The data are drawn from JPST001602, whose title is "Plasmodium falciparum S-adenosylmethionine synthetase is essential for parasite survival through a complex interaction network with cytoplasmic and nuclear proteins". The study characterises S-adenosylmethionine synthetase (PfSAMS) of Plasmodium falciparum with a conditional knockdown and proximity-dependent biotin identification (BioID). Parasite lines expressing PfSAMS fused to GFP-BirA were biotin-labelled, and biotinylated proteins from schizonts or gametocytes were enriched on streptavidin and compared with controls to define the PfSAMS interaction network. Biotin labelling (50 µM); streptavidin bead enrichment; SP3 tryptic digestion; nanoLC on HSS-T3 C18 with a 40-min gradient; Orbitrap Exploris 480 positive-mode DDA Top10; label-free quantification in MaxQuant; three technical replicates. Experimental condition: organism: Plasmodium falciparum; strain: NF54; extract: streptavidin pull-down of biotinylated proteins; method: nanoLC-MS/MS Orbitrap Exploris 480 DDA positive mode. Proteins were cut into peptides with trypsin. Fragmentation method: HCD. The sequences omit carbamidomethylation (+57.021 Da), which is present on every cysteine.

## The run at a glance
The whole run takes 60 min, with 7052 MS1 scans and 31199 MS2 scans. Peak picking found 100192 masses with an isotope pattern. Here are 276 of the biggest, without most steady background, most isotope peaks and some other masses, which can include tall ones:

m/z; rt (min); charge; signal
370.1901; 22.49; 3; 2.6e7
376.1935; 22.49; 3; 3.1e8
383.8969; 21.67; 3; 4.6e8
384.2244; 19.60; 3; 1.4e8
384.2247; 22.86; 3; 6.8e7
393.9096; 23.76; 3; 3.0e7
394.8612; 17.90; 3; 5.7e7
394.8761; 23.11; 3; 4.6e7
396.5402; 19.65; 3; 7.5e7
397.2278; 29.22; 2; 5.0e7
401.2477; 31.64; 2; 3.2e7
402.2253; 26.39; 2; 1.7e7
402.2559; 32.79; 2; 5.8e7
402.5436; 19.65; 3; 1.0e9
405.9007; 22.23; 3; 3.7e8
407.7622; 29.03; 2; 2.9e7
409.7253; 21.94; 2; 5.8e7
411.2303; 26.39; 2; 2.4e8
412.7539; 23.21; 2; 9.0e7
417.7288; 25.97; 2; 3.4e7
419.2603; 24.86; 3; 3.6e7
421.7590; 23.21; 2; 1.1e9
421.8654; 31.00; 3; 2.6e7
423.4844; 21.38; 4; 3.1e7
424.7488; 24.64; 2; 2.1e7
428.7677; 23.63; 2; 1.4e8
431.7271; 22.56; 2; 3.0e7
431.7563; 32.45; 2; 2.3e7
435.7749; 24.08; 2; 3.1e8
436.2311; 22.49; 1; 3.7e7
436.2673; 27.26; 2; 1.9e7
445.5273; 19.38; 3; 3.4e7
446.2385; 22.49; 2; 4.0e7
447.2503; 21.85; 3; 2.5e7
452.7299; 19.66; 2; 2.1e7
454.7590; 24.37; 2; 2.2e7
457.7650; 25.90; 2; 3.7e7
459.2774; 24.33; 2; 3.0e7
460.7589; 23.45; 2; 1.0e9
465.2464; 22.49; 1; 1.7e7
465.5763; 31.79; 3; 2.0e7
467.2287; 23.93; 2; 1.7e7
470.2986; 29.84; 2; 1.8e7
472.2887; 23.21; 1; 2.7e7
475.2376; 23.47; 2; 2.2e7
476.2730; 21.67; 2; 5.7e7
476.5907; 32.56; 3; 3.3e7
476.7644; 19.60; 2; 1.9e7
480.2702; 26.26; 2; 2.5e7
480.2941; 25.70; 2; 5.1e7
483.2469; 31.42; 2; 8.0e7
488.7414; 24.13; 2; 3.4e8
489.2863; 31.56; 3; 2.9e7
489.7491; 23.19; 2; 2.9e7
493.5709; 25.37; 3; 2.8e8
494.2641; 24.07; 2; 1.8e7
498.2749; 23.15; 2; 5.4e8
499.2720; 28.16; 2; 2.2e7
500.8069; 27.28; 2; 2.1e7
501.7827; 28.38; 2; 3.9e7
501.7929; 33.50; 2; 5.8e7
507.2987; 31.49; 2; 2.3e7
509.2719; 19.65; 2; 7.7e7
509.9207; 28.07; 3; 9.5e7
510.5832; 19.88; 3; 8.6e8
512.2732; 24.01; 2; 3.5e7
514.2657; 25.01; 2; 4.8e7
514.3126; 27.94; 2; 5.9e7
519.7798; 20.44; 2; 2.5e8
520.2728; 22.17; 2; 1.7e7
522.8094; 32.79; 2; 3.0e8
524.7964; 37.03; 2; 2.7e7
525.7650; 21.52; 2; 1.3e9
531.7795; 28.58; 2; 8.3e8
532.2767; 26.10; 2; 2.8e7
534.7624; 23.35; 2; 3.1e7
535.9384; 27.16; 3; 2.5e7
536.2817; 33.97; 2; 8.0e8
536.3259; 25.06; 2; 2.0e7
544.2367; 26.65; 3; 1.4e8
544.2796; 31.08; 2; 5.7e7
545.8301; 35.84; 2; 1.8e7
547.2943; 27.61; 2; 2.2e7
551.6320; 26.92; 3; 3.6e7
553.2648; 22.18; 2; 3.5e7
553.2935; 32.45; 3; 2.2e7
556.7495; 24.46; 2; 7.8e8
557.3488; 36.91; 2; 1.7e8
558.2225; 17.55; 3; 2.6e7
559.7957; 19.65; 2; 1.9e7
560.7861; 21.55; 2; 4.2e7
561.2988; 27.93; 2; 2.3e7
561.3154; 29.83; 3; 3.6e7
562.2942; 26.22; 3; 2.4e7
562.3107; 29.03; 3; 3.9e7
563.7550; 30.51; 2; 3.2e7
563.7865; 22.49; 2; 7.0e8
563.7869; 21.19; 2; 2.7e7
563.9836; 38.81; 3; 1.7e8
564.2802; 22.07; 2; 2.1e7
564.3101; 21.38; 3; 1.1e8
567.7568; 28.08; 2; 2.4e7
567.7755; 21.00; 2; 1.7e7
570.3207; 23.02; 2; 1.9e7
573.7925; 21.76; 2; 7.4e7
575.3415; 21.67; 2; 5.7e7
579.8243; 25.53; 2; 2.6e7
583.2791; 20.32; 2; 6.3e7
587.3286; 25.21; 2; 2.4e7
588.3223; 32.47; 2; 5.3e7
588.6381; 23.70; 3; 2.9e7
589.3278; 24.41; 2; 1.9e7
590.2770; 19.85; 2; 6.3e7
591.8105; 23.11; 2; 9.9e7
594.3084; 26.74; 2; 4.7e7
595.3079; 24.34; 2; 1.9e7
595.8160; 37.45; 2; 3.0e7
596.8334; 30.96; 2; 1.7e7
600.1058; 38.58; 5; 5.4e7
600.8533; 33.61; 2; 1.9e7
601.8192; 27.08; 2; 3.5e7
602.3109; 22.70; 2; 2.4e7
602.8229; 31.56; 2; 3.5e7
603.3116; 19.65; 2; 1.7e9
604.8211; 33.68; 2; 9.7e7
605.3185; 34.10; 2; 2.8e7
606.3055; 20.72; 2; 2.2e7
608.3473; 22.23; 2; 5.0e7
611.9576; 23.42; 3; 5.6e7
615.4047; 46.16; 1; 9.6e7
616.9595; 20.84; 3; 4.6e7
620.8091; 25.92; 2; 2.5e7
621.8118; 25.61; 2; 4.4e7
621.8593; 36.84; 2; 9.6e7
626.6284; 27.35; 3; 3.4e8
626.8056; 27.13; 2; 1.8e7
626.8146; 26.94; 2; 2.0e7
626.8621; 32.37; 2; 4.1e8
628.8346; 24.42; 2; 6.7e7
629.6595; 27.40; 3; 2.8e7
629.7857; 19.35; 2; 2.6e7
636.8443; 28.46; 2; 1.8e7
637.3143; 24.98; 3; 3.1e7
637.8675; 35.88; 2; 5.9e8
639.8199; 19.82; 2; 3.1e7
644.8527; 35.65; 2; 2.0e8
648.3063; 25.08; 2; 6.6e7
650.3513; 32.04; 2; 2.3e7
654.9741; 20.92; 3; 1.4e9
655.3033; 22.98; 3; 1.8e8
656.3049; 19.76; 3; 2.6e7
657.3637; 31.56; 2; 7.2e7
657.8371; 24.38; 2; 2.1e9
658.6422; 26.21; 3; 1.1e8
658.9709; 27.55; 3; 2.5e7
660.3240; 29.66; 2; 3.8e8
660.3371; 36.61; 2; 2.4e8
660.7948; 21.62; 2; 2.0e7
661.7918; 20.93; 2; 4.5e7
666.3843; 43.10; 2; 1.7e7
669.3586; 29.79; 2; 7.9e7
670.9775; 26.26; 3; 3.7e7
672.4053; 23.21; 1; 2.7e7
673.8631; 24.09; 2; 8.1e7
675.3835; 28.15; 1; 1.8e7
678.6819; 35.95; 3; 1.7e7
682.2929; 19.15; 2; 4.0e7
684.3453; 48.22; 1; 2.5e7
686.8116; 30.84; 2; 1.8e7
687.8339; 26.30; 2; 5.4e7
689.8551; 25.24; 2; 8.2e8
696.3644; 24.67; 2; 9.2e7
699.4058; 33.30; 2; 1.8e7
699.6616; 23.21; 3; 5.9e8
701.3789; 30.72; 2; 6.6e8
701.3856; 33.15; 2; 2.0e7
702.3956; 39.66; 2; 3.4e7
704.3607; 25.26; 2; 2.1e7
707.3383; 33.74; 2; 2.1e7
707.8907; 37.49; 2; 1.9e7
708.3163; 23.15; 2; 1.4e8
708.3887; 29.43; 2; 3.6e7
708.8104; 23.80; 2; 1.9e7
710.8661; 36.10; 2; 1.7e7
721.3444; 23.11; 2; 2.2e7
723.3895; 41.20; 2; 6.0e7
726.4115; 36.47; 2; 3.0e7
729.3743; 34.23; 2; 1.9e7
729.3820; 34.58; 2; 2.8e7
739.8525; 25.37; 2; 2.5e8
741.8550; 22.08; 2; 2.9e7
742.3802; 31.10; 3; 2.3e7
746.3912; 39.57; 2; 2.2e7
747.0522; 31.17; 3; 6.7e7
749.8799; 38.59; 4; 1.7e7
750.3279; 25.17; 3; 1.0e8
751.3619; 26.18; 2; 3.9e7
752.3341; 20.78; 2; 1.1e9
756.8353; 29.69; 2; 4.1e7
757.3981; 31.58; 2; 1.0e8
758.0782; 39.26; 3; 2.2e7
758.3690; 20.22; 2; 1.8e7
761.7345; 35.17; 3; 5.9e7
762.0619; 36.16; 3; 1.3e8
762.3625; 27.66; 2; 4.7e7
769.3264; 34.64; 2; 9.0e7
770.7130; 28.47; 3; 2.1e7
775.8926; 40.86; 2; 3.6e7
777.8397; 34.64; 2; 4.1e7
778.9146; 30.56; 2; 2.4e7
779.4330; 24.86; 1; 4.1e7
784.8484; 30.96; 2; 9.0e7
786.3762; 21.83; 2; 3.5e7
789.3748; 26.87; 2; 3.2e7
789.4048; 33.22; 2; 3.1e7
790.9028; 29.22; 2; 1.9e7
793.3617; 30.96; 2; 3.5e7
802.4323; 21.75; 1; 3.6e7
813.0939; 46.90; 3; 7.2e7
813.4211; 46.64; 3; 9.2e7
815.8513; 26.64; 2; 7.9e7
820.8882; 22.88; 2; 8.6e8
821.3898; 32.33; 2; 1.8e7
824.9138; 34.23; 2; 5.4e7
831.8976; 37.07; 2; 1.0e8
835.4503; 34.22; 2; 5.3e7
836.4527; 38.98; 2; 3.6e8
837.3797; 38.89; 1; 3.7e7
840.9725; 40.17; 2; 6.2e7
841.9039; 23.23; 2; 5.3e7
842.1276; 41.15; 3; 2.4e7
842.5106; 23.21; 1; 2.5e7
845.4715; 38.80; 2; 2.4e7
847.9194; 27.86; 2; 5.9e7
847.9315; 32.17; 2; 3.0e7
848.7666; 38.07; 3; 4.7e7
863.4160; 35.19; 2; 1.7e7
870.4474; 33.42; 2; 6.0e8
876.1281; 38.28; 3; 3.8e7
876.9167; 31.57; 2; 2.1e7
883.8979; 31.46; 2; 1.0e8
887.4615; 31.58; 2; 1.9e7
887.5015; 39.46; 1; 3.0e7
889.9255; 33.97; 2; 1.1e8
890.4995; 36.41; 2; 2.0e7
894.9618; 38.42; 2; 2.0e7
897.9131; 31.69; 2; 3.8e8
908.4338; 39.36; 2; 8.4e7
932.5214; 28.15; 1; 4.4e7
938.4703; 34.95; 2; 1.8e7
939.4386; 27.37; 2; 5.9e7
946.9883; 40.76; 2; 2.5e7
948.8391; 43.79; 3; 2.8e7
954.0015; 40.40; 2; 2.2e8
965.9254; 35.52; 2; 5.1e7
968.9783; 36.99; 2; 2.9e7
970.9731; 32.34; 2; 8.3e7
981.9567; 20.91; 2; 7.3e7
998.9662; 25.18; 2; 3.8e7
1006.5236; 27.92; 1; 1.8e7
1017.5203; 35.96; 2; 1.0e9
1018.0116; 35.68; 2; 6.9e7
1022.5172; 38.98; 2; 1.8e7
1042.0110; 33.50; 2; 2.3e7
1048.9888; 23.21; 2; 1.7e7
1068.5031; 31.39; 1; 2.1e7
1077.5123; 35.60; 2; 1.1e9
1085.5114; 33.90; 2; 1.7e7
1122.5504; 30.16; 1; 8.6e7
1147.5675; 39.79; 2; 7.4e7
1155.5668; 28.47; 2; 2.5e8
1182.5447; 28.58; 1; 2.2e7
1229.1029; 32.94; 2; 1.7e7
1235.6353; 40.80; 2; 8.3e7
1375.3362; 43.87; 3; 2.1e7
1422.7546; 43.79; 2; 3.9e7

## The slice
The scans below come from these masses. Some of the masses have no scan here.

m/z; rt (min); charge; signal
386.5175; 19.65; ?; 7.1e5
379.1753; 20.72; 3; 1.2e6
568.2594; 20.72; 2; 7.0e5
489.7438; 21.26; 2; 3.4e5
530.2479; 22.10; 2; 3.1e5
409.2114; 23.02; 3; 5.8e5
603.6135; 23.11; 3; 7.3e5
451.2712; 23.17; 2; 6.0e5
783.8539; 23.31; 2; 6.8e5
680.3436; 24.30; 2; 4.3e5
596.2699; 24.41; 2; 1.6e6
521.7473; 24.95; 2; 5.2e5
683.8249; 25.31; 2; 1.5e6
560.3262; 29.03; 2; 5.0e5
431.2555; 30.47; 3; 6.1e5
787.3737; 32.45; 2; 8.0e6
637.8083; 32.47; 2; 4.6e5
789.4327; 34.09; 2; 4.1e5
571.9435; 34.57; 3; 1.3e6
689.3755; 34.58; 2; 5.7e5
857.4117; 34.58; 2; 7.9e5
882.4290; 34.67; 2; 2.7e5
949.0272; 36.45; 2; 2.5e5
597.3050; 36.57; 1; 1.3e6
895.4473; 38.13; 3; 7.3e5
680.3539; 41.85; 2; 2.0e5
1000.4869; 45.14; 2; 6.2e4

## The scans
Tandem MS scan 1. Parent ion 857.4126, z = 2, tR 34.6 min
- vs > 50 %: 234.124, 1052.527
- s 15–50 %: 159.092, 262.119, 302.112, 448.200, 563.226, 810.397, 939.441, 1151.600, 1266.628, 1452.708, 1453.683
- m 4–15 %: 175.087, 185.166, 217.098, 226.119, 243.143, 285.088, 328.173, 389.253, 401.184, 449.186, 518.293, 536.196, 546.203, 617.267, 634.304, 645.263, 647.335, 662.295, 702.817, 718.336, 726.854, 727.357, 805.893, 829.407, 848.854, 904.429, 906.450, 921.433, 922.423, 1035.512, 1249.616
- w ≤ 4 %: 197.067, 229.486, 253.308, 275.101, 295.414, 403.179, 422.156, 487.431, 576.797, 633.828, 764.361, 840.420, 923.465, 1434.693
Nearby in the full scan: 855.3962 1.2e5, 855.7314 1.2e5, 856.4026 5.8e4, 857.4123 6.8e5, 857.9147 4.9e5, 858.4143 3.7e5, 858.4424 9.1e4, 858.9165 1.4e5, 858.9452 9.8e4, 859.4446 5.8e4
First choice: NFWDVIEYEENKK 0.99
Peak assignments:
m/z 234.124: a2
m/z 1052.527: y8
m/z 262.119: b2
m/z 939.441: y7
m/z 1266.628: y10
m/z 159.092: Imm-W
m/z 1452.708: y11
m/z 810.397: y6
m/z 563.226: b4
m/z 1151.600: y9
m/z 448.200: b3
m/z 302.112: internal WD
m/z 389.253: y3
m/z 401.184: internal WDV
m/z 518.293: y4
m/z 449.186: internal FWD
m/z 662.295: b5
m/z 647.335: y5
m/z 727.357: y11++ iso1
m/z 726.854: y11++
m/z 921.433: y7-H2O
m/z 546.203: b4-NH3
m/z 922.423: y7-NH3
m/z 1035.512: y8-NH3
m/z 645.263: b5-NH3
m/z 1249.616: y10-NH3
m/z 718.336: y11-NH3++
m/z 904.429: b7
m/z 536.196: internal YEEN
m/z 1434.693: y11-H2O
m/z 422.156: internal EYE

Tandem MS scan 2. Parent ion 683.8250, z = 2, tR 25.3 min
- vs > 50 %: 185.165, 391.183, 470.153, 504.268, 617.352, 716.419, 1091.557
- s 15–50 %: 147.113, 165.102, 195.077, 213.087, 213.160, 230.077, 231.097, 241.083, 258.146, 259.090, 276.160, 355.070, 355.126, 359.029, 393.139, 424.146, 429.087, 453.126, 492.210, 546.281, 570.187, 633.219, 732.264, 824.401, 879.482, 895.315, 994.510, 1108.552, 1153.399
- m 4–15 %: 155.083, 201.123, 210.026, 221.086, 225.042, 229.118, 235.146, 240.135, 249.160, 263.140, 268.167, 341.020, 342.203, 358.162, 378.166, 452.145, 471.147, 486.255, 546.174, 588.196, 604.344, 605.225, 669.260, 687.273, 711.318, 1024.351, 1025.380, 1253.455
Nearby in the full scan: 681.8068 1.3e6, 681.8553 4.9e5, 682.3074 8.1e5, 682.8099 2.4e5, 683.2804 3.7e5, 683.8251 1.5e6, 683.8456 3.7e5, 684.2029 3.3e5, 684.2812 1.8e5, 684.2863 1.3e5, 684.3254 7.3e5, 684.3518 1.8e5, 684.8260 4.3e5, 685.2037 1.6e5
First choice: EENDYVIIDEK 0.99
Peak assignments:
m/z 617.352: y5
m/z 716.419: y6
m/z 470.153: b4-H2O
m/z 391.183: y3
m/z 185.165: internal VI-CO
m/z 504.268: y4
m/z 231.097: a2
m/z 241.083: b2-H2O
m/z 258.146: y2-H2O
m/z 213.160: internal VI
m/z 879.482: y7
m/z 147.113: y1
m/z 994.510: y8
m/z 355.126: b3-H2O
m/z 1108.552: y9
m/z 259.090: b2
m/z 393.139: internal NDY
m/z 230.077: internal ND
m/z 633.219: b5-H2O
m/z 492.210: internal NDYV
m/z 342.203: internal IID
m/z 229.118: internal ID
m/z 378.166: internal DYV
m/z 263.140: internal YV
m/z 235.146: internal YV-CO
m/z 358.162: internal IDE
m/z 201.123: internal ID-CO
m/z 486.255: y4-H2O

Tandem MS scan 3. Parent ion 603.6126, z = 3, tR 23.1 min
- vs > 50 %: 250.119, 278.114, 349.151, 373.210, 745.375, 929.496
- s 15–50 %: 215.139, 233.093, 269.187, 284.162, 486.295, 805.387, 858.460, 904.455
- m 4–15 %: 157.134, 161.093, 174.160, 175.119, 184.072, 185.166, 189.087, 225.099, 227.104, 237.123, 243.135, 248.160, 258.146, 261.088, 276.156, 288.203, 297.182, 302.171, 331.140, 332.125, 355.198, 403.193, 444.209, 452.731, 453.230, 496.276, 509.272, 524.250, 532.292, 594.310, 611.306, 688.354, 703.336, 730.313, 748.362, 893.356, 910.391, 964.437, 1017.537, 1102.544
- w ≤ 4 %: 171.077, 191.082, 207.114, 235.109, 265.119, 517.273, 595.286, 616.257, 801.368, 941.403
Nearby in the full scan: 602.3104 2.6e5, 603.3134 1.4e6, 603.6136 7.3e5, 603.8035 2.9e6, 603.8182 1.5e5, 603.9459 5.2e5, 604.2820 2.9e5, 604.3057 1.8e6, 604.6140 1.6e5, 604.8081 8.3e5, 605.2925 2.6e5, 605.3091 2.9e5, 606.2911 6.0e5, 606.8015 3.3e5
First choice: NYDSHIYNVGENDIR 0.90
Peak assignments:
m/z 250.119: a2
m/z 278.114: b2
m/z 703.336: y6
m/z 288.203: y2
m/z 261.088: b2-NH3
m/z 730.313: b6
m/z 175.119: y1
m/z 517.273: y4
Apparently also in the isolation window: STLVGHDTFTK, charge 2, m/z 603.31; its peaks: b2 189.087, y2 248.160, b3 302.171, y4 496.276, y5 611.306, y6 748.362, y7 805.387, y8 904.455, y9 1017.537

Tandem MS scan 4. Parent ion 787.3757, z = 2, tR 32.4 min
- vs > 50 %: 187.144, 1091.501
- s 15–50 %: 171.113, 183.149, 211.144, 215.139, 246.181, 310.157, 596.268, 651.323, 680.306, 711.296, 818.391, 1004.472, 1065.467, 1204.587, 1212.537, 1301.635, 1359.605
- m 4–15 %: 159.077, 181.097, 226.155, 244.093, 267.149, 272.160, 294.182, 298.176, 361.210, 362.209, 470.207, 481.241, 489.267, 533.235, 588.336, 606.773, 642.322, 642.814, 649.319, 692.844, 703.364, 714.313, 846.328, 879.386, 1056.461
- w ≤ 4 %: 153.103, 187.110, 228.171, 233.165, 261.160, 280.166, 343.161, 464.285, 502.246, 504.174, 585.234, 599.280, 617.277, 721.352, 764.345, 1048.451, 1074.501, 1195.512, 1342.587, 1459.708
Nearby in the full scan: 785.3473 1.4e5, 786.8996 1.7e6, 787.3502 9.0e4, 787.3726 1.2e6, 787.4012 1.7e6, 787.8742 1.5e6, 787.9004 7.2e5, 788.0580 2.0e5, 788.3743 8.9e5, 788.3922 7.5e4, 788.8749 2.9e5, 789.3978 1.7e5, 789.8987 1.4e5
First choice: TIFFK[Biotin]DDGNYK 0.90
Peak assignments:
m/z 187.144: a2
m/z 1359.605: y9
m/z 215.139: b2
m/z 711.296: y6
m/z 1065.467: y7
m/z 1212.537: y8
m/z 680.306: y9++
m/z 596.268: y5
m/z 481.241: y4
m/z 606.773: y8++
m/z 649.319: internal FFK[Biotin]
m/z 362.209: b3
m/z 533.235: y7++
m/z 470.207: internal K[Biotin]D
m/z 714.313: b10++
m/z 617.277: internal FK[Biotin]D
m/z 1195.512: y8-NH3
m/z 1342.587: y9-NH3
m/z 764.345: internal FFK[Biotin]D
m/z 233.165: internal IF-CO
m/z 585.234: internal K[Biotin]DD
m/z 1048.451: y7-NH3
m/z 502.246: internal FK[Biotin]
m/z 261.160: internal IF

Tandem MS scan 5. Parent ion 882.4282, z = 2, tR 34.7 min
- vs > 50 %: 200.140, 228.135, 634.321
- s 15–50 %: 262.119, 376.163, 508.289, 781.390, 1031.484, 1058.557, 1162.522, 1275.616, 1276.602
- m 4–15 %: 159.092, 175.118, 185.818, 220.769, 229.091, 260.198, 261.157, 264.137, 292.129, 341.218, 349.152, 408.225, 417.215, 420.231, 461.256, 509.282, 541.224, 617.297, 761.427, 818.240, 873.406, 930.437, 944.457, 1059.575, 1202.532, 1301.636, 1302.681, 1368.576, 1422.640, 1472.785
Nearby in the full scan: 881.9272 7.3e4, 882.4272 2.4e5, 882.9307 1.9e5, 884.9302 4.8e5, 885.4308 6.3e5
First choice: FNNILMTSGYDGYIR 0.99
Peak assignments:
m/z 1162.522: y10
m/z 1275.616: y11
m/z 262.119: b2
m/z 376.163: b3
m/z 1031.484: y9
m/z 508.289: y4
m/z 930.437: y8
m/z 175.118: y1
Apparently also in the isolation window: NIISNNYYFPEFNK, charge 2, m/z 881.93; its peaks: b2 228.135, y2 261.157, b3 341.218, y3 408.225, y5 634.321, y6 781.390, y7 944.457, y11 1422.640

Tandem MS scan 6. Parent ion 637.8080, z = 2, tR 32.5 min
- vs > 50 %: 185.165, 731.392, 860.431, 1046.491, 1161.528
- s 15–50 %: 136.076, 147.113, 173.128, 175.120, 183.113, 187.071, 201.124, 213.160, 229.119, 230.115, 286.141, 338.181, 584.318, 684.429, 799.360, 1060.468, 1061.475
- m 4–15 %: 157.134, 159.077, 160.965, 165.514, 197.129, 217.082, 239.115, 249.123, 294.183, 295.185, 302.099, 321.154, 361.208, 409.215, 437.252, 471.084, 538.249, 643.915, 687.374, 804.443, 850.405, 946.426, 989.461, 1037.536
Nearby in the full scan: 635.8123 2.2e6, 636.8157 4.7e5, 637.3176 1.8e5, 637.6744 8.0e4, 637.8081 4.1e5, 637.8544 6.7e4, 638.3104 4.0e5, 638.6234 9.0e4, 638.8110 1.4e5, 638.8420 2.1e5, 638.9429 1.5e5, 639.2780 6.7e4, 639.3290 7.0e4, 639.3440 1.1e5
First choice: IDGEEFFVYR 0.99
Peak assignments:
m/z 1161.528: y9
m/z 1046.491: y8
m/z 860.431: y6
m/z 731.392: y5
m/z 201.124: a2
m/z 136.076: Imm-Y
m/z 229.119: b2
m/z 175.120: y1
m/z 584.318: y4
m/z 338.181: y2
m/z 187.071: internal GE
m/z 286.141: b3
m/z 989.461: y7
m/z 321.154: y2-NH3
m/z 159.077: internal GE-CO
m/z 437.252: y3
m/z 302.099: internal DGE

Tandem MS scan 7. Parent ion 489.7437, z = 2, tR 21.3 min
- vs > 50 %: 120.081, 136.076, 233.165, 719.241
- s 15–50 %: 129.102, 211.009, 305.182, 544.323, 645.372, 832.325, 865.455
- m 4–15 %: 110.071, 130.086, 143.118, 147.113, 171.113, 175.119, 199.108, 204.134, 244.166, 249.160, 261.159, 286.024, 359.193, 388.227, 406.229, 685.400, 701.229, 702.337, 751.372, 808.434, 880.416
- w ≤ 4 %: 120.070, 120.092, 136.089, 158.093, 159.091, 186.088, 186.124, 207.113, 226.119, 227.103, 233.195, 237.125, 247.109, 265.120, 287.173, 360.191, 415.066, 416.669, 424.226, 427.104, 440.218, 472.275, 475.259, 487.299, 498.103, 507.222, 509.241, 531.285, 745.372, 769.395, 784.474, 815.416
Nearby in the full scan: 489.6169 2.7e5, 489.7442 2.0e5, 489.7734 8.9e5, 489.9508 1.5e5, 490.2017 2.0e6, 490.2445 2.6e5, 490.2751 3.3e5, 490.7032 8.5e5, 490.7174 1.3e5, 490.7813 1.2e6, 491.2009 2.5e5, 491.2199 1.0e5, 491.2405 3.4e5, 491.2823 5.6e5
First choice: YIDDIPDK 0.98
Peak assignments:
m/z 136.076: Imm-Y
m/z 129.102: y1-H2O
m/z 147.113: y1
m/z 359.193: y3
m/z 249.160: a2
m/z 130.086: y1-NH3
m/z 702.337: y6
m/z 472.275: y4
m/z 815.416: y7
Apparently also in the isolation window: LGYTGVVNR, charge 2, m/z 489.77; its peaks: b2 171.113, y1 175.119, y4 487.299, y5 544.323, y6 645.372, y7 808.434, y8 865.455

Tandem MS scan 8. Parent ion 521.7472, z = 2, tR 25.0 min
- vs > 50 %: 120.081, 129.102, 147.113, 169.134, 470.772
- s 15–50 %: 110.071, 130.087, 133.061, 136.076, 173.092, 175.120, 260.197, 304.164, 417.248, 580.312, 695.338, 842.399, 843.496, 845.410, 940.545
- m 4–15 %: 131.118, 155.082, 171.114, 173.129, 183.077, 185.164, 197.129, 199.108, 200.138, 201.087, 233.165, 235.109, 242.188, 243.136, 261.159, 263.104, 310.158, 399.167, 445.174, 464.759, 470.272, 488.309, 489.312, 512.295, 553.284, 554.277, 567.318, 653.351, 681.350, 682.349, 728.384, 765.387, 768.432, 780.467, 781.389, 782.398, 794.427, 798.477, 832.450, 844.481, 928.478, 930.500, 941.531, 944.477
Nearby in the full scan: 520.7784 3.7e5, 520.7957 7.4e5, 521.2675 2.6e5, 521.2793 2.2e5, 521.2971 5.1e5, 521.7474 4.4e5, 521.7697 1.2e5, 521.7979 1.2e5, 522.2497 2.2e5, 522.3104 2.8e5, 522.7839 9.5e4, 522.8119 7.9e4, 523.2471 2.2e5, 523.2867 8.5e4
First choice: EAFDYIER 0.99
Peak assignments:
m/z 120.081: Imm-F
m/z 136.076: Imm-Y
m/z 580.312: y4
m/z 695.338: y5
m/z 842.399: y6
m/z 175.120: y1
m/z 417.248: y3
m/z 173.092: a2
m/z 304.164: y2
m/z 201.087: b2
m/z 445.174: b4-H2O
m/z 183.077: b2-H2O

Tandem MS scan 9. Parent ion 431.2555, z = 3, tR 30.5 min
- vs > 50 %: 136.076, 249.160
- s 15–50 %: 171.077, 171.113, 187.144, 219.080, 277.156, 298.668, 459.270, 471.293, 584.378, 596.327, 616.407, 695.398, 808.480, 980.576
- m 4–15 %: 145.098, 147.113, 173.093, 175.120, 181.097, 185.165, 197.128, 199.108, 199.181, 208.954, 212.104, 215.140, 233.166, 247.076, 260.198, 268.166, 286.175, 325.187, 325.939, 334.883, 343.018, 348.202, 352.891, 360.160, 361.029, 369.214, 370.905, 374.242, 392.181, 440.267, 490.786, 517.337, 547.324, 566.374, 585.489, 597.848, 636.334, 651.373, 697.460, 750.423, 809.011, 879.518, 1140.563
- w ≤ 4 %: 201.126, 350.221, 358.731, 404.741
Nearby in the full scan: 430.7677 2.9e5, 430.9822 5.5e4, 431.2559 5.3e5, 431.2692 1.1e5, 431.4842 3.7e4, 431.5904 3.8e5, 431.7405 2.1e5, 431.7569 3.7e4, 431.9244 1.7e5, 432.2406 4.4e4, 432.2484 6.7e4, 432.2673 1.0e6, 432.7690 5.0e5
First choice: PTLTALVHGLNR 0.99
Peak assignments:
m/z 596.327: y5
m/z 459.270: y4
m/z 695.398: y6
m/z 171.113: a2
m/z 980.576: y9
m/z 298.668: y5++
m/z 808.480: y7
m/z 490.786: y9++
m/z 879.518: y8
m/z 199.108: b2
m/z 268.166: internal LTA-H2O
m/z 181.097: b2-H2O
m/z 175.120: y1
m/z 597.848: y11++
m/z 440.267: y8++
m/z 348.202: y6++
m/z 286.175: internal LTA
m/z 547.324: y10++
m/z 350.221: internal LVH
m/z 404.741: y7++

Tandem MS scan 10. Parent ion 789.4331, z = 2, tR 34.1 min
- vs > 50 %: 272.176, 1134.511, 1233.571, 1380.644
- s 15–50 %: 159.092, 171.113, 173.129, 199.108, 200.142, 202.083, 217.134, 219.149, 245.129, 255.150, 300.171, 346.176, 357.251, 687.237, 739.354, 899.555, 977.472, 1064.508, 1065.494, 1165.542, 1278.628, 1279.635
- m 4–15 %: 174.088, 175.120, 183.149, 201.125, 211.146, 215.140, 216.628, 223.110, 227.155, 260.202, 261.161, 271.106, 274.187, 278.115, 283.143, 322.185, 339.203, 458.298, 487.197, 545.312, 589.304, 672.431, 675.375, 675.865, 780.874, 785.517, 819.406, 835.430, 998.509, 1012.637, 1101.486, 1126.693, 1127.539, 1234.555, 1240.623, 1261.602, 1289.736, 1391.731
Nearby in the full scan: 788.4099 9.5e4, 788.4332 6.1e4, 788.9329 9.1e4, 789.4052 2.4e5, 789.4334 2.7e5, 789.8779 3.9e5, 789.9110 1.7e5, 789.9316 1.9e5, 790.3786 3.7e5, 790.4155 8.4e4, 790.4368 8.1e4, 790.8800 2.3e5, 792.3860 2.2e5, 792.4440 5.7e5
First choice: NSSYNINLTITPLK 0.90
Peak assignments:
m/z 357.251: y3
m/z 899.555: y8
m/z 202.083: b2
m/z 1126.693: y10
m/z 458.298: y4
m/z 271.106: b3-H2O
m/z 1289.736: y11
m/z 672.431: y6
m/z 1012.637: y9
m/z 785.517: y7
m/z 174.088: a2
m/z 260.202: y2

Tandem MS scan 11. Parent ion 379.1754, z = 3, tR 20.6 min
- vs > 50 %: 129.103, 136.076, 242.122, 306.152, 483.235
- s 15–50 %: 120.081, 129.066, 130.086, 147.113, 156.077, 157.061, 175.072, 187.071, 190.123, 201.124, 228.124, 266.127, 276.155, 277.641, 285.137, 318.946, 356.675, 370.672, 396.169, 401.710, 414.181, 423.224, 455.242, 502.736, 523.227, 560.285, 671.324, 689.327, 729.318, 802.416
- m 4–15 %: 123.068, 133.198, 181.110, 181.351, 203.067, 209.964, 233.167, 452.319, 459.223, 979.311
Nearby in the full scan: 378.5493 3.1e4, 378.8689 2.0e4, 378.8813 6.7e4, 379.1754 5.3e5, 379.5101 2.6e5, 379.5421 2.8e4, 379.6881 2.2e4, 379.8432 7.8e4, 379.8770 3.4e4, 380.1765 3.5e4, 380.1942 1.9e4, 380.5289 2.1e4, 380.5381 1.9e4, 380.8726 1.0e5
First choice: MSDLEHFEK 0.99
Peak assignments:
m/z 129.103: y1-H2O
m/z 147.113: y1
m/z 401.710: y6++
m/z 120.081: Imm-F
m/z 689.327: y5
m/z 423.224: y3
m/z 560.285: y4
m/z 130.086: y1-NH3
m/z 802.416: y6
m/z 502.736: y8++
m/z 276.155: y2
m/z 414.181: internal EHF
m/z 671.324: y5-H2O
m/z 396.169: internal EHF-H2O
m/z 459.223: y7++

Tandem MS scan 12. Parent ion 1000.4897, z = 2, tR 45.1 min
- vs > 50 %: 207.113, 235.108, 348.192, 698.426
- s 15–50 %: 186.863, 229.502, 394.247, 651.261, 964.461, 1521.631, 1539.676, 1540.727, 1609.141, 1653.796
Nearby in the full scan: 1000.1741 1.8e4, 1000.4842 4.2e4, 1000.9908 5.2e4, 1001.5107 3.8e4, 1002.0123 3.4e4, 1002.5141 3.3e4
First choice: AYILTDDIMLSLMEDEK 0.90
Peak assignments:
m/z 235.108: b2
m/z 348.192: b3
m/z 207.113: a2
m/z 1539.676: y13
m/z 651.261: y5
m/z 964.461: y8

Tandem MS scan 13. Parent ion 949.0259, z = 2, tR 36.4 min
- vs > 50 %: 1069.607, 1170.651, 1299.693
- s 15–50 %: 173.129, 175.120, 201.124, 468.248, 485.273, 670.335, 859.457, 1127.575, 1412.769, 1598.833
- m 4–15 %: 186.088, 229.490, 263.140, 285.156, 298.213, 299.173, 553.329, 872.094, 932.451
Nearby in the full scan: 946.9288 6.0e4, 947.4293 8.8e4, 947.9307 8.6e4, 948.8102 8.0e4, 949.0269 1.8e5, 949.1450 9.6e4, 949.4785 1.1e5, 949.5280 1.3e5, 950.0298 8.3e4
First choice: SLVNAIETPISVQEAVAR 0.90
Peak assignments:
m/z 1069.607: y10
m/z 1299.693: y12
m/z 1170.651: y11
m/z 485.273: b5
m/z 1412.769: y13
m/z 201.124: b2
m/z 173.129: a2
m/z 175.120: y1
m/z 468.248: b5-NH3
m/z 859.457: y8
m/z 285.156: internal VNA
m/z 299.173: internal NAI
m/z 186.088: internal NA

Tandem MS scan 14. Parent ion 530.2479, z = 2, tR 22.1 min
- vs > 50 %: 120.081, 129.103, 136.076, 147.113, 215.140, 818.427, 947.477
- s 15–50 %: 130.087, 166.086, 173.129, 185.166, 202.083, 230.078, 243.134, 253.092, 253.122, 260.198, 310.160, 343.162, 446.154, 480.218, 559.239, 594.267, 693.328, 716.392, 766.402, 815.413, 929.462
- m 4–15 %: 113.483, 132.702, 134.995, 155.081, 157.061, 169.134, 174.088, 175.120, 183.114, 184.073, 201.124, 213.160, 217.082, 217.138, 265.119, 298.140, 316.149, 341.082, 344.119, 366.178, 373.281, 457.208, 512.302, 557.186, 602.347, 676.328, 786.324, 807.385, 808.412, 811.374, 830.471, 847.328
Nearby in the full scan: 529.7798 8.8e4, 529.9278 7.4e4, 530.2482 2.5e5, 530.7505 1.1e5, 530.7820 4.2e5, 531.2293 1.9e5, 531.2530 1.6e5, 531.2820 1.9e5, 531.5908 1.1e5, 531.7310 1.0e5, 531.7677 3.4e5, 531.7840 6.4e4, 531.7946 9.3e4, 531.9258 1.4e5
First choice: HDLNNVNSF 0.99
Peak assignments:
m/z 120.081: Imm-F
m/z 594.267: b5
m/z 166.086: y1
m/z 693.328: b6
m/z 253.092: b2
m/z 253.122: y2
m/z 480.218: b4
m/z 366.178: b3
m/z 807.385: b7

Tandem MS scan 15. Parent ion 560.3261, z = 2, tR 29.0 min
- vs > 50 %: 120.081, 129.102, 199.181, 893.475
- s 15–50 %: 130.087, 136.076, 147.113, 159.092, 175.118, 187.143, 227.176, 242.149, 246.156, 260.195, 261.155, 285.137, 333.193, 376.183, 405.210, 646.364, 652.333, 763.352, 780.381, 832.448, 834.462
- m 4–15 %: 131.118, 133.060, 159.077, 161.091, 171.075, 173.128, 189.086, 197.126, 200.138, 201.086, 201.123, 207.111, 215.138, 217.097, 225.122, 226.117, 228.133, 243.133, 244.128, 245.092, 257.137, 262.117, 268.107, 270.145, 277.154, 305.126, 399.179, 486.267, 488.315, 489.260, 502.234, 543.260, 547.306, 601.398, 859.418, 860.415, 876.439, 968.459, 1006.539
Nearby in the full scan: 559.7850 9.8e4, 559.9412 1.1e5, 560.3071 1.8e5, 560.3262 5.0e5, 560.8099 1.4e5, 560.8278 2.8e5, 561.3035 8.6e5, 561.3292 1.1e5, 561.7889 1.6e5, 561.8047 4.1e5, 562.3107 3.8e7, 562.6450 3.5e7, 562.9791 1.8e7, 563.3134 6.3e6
First choice: IILQYIDNK 0.99
Peak assignments:
m/z 199.181: a2
m/z 129.102: y1-H2O
m/z 893.475: y7
m/z 227.176: b2
m/z 147.113: y1
m/z 136.076: Imm-Y
m/z 652.333: y5
m/z 261.155: y2
m/z 130.087: y1-NH3
m/z 376.183: y3
m/z 780.381: y6
m/z 763.352: y6-NH3
m/z 489.260: y4
m/z 244.128: y2-NH3
m/z 876.439: y7-NH3
m/z 1006.539: y8

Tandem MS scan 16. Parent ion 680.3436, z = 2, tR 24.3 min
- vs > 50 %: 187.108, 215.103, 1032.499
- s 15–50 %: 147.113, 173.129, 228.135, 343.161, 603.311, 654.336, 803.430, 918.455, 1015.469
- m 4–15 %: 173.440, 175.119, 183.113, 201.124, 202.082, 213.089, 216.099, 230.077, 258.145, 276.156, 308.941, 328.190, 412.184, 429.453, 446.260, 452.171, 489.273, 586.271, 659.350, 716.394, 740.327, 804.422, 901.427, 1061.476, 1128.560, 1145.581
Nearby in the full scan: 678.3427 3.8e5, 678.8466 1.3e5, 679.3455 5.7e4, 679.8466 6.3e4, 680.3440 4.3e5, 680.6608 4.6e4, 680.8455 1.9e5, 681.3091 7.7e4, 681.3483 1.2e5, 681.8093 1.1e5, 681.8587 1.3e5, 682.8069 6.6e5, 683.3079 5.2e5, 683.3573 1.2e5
First choice: DVINDSINNVEK 0.99
Peak assignments:
m/z 187.108: a2
m/z 1032.499: y9
m/z 215.103: b2
m/z 803.430: y7
m/z 918.455: y8
m/z 603.311: y5
m/z 173.129: internal SI-CO
m/z 1015.469: y9-NH3
m/z 228.135: internal IN
m/z 147.113: y1
m/z 343.161: internal IND
m/z 1145.581: y10
m/z 230.077: internal ND
m/z 201.124: internal SI
m/z 258.145: y2-H2O
m/z 716.394: y6
m/z 276.156: y2
m/z 328.190: b3
m/z 1128.560: y10-NH3
m/z 901.427: y8-NH3
m/z 489.273: y4
m/z 202.082: internal ND-CO
m/z 183.113: internal SI-H2O

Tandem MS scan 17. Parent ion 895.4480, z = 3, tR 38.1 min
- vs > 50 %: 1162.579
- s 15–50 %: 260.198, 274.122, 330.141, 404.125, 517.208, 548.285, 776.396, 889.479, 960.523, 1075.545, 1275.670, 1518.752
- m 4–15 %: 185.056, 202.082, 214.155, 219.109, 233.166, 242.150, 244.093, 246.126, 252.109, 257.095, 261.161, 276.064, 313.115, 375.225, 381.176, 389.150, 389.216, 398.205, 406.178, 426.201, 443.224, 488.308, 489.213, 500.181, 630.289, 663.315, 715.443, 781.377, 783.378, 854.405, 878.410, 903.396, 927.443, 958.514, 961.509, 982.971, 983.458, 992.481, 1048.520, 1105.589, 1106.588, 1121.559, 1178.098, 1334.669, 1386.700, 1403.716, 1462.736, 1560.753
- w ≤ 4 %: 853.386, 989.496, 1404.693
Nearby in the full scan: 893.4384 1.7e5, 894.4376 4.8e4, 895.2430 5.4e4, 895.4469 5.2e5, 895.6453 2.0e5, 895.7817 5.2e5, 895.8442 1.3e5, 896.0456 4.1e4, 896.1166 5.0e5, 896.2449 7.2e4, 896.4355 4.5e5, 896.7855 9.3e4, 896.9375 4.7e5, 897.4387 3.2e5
First choice: SNQLFIQEFDKDNFNENIIDIK 0.99
Peak assignments:
m/z 260.198: y2
m/z 330.141: b3
m/z 375.225: y3
m/z 202.082: b2
m/z 443.224: b4
m/z 1121.559: y18++
m/z 488.308: y4
m/z 313.115: b3-NH3
m/z 426.201: b4-NH3
m/z 982.971: y16-NH3++
m/z 1106.588: y9 iso1
m/z 781.377: b13-H2O++
m/z 1560.753: y13-NH3
m/z 1334.669: y11
m/z 389.216: internal QLF
m/z 958.514: y8
m/z 927.443: y15++
m/z 185.056: b2-NH3
m/z 715.443: y6
m/z 1178.098: y19++
m/z 1105.589: y9
m/z 1462.736: y12
m/z 854.405: y14-NH3++

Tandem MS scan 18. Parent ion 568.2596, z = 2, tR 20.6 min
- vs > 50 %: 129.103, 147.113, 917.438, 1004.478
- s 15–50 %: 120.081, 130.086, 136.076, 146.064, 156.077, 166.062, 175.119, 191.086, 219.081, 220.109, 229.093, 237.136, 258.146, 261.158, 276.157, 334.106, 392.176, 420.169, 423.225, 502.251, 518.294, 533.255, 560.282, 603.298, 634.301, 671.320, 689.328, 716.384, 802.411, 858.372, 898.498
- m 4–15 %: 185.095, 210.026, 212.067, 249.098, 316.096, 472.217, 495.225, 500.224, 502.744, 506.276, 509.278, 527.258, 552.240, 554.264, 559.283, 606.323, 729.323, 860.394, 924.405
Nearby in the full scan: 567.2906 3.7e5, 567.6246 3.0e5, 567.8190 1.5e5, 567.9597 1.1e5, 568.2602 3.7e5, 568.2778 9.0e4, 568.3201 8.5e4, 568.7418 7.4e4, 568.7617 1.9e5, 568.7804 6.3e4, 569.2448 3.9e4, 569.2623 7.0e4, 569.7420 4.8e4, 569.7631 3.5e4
Same neutral mass as scan 11, in a different charge state and at about the same time. Recurring here: that scan's y1, y2, y3, y4, y5, y6 and y8++.
First choice: MSDLEHFEK 0.99
Peak assignments:
m/z 1004.478: y8
m/z 129.103: y1-H2O
m/z 147.113: y1
m/z 917.438: y7
m/z 130.086: y1-NH3
m/z 191.086: a2
m/z 689.328: y5
m/z 219.081: b2
m/z 560.282: y4
m/z 120.081: Imm-F
m/z 276.157: y2
m/z 802.411: y6
m/z 258.146: y2-H2O
m/z 334.106: b3
m/z 423.225: y3
m/z 671.320: y5-H2O
m/z 502.744: y8++
m/z 316.096: b3-H2O
m/z 495.225: internal DLEH

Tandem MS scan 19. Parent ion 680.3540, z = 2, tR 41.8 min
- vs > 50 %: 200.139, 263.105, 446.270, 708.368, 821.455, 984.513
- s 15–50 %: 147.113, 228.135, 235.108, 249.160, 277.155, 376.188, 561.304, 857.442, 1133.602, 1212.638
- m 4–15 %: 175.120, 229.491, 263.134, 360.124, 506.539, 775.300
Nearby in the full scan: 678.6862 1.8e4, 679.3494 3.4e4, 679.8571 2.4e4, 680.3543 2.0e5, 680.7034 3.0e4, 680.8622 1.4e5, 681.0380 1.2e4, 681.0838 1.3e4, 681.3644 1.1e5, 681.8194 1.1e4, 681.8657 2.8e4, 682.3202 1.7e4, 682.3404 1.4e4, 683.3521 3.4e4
First choice: FDLYIFDASIR 0.99
Peak assignments:
m/z 708.368: y6
m/z 821.455: y7
m/z 984.513: y8
m/z 263.105: b2
m/z 446.270: y4
m/z 249.160: internal LY-CO
m/z 376.188: b3
m/z 235.108: a2
m/z 277.155: internal LY
m/z 1212.638: y10
m/z 561.304: y5
m/z 175.120: y1

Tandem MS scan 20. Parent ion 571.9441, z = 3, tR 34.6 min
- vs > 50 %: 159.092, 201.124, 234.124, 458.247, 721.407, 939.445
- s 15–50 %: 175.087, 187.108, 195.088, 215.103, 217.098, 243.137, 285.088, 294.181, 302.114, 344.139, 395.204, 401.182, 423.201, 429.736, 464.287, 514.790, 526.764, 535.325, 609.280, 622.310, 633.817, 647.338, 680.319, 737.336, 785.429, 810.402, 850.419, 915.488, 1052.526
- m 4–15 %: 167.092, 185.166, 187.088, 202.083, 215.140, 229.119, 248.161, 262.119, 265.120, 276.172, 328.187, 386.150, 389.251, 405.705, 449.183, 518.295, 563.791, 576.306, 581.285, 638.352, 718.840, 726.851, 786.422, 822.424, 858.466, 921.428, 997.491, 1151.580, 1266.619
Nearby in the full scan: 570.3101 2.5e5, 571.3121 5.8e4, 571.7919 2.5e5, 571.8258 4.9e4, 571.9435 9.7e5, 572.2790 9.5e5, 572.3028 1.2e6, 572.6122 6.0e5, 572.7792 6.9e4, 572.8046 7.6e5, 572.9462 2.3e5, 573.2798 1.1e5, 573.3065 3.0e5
Same neutral mass as scan 1, at another charge and at about the same time. The peaks in common include scan 1's y4, y5, y6, y7, y8, y9, y10 and y11++.
First choice: NFWDVIEYEENKK 0.99
Peak assignments:
m/z 234.124: a2
m/z 159.092: Imm-W
m/z 939.445: y7
m/z 810.402: y6
m/z 1052.526: y8
m/z 633.817: y10++
m/z 526.764: y8++
m/z 647.338: y5
m/z 401.182: internal WDV
m/z 262.119: b2
m/z 389.251: y3
m/z 1266.619: y10
m/z 518.295: y4
m/z 921.428: y7-H2O
m/z 1151.580: y9
m/z 576.306: y9++
m/z 405.705: y6++
m/z 449.183: internal FWD
m/z 726.851: y11++
m/z 328.187: internal DVI
Apparently also in the isolation window: DLGHWAGLFK, charge 2, m/z 572.30; its peaks: b2 229.119, y2 294.181, b4 423.201, y4 464.287, y5 535.325, b5 609.280, b6 680.319, y6 721.407, b7 737.336, b8 850.419, y7 858.466, y8 915.488, b9 997.491

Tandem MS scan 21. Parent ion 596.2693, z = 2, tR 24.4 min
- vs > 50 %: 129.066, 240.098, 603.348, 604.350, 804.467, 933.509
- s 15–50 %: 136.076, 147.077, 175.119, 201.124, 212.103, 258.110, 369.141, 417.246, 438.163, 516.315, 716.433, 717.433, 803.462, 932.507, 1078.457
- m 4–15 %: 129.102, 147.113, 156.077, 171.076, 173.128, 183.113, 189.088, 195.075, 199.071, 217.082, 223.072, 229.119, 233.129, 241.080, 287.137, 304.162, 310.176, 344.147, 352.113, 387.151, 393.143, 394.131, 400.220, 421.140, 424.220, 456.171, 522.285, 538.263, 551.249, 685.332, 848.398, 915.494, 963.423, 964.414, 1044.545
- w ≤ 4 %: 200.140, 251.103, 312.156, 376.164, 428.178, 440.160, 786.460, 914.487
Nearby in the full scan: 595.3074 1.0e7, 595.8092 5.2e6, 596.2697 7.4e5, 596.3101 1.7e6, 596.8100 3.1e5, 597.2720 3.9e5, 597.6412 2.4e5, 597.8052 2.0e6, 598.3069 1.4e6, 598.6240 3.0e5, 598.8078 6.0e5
First choice: IDDYFNNYK 0.90
Peak assignments:
m/z 1078.457: y8
m/z 201.124: a2
m/z 136.076: Imm-Y
m/z 963.423: y7
m/z 229.119: b2
m/z 685.332: y5
m/z 129.102: y1-H2O
m/z 344.147: b3
m/z 147.113: y1
m/z 538.263: y4
m/z 424.220: y3
m/z 848.398: y6
m/z 310.176: y2
Apparently also in the isolation window: EQESISVLER, charge 2, m/z 595.31; its peaks: y1 175.119, b2 258.110, y2 304.162, b3 387.151, y3 417.246, y4 516.315, y5 603.348, y6 716.433, y7 803.462, y8 932.507

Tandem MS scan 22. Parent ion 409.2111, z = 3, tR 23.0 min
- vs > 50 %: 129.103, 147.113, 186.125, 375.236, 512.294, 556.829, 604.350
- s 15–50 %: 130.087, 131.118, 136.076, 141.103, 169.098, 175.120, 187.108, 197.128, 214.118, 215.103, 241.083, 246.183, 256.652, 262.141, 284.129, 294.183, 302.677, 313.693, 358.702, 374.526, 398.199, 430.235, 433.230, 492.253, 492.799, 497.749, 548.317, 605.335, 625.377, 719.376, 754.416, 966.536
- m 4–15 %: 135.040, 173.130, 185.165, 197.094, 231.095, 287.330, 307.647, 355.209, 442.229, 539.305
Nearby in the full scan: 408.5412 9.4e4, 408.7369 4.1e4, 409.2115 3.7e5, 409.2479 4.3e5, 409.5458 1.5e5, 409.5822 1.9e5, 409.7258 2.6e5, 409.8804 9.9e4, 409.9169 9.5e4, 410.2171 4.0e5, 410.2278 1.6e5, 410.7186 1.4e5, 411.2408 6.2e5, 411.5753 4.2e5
First choice: NVEEELHSLR 0.99
Peak assignments:
m/z 375.236: y3
m/z 186.125: a2
m/z 512.294: y4
m/z 433.230: y7-H2O++
m/z 497.749: y8-H2O++
m/z 256.652: y4++
m/z 625.377: y5
m/z 175.120: y1
m/z 754.416: y6
m/z 214.118: b2
m/z 442.229: y7++
m/z 197.094: b2-NH3

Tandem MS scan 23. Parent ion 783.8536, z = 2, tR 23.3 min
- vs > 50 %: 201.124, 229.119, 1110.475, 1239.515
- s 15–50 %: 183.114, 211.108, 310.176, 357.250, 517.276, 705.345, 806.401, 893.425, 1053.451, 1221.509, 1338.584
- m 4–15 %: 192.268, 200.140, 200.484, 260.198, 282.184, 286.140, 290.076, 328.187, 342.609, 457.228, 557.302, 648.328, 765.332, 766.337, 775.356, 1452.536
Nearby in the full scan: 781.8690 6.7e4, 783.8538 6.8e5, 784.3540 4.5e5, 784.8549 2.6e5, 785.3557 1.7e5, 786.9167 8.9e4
First choice: EVVEGCSTGMCPLK 0.99
Peak assignments:
m/z 201.124: a2
m/z 229.119: b2
m/z 1110.475: y10
m/z 1239.515: y11
m/z 357.250: y3
m/z 893.425: y8
m/z 1338.584: y12
m/z 705.345: y6
m/z 806.401: y7
m/z 517.276: y4
m/z 310.176: b3-H2O
m/z 211.108: b2-H2O
m/z 1053.451: y9
m/z 1221.509: y11-H2O
m/z 328.187: b3
m/z 286.140: internal VEG
m/z 648.328: y5
m/z 260.198: y2
m/z 457.228: b4

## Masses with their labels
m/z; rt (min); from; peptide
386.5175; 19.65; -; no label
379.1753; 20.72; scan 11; MSDLEHFEK
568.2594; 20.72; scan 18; MSDLEHFEK
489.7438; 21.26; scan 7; YIDDIPDK
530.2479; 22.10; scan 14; HDLNNVNSF
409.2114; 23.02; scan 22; NVEEELHSLR
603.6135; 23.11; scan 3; NYDSHIYNVGENDIR
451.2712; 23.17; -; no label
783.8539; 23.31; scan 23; EVVEGCSTGMCPLK
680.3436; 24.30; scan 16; DVINDSINNVEK
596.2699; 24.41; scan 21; IDDYFNNYK
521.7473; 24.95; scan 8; EAFDYIER
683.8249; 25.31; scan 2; EENDYVIIDEK
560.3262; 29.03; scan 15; IILQYIDNK
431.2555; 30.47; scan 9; PTLTALVHGLNR
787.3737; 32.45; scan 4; TIFFK[Biotin]DDGNYK
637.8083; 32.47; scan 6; IDGEEFFVYR
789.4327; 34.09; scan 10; NSSYNINLTITPLK
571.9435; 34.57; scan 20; NFWDVIEYEENKK
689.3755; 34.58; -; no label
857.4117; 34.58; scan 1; NFWDVIEYEENKK
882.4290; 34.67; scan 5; FNNILMTSGYDGYIR
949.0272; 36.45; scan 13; SLVNAIETPISVQEAVAR
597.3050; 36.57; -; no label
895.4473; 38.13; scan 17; SNQLFIQEFDKDNFNENIIDIK
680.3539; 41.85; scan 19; FDLYIFDASIR
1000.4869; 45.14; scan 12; AYILTDDIMLSLMEDEK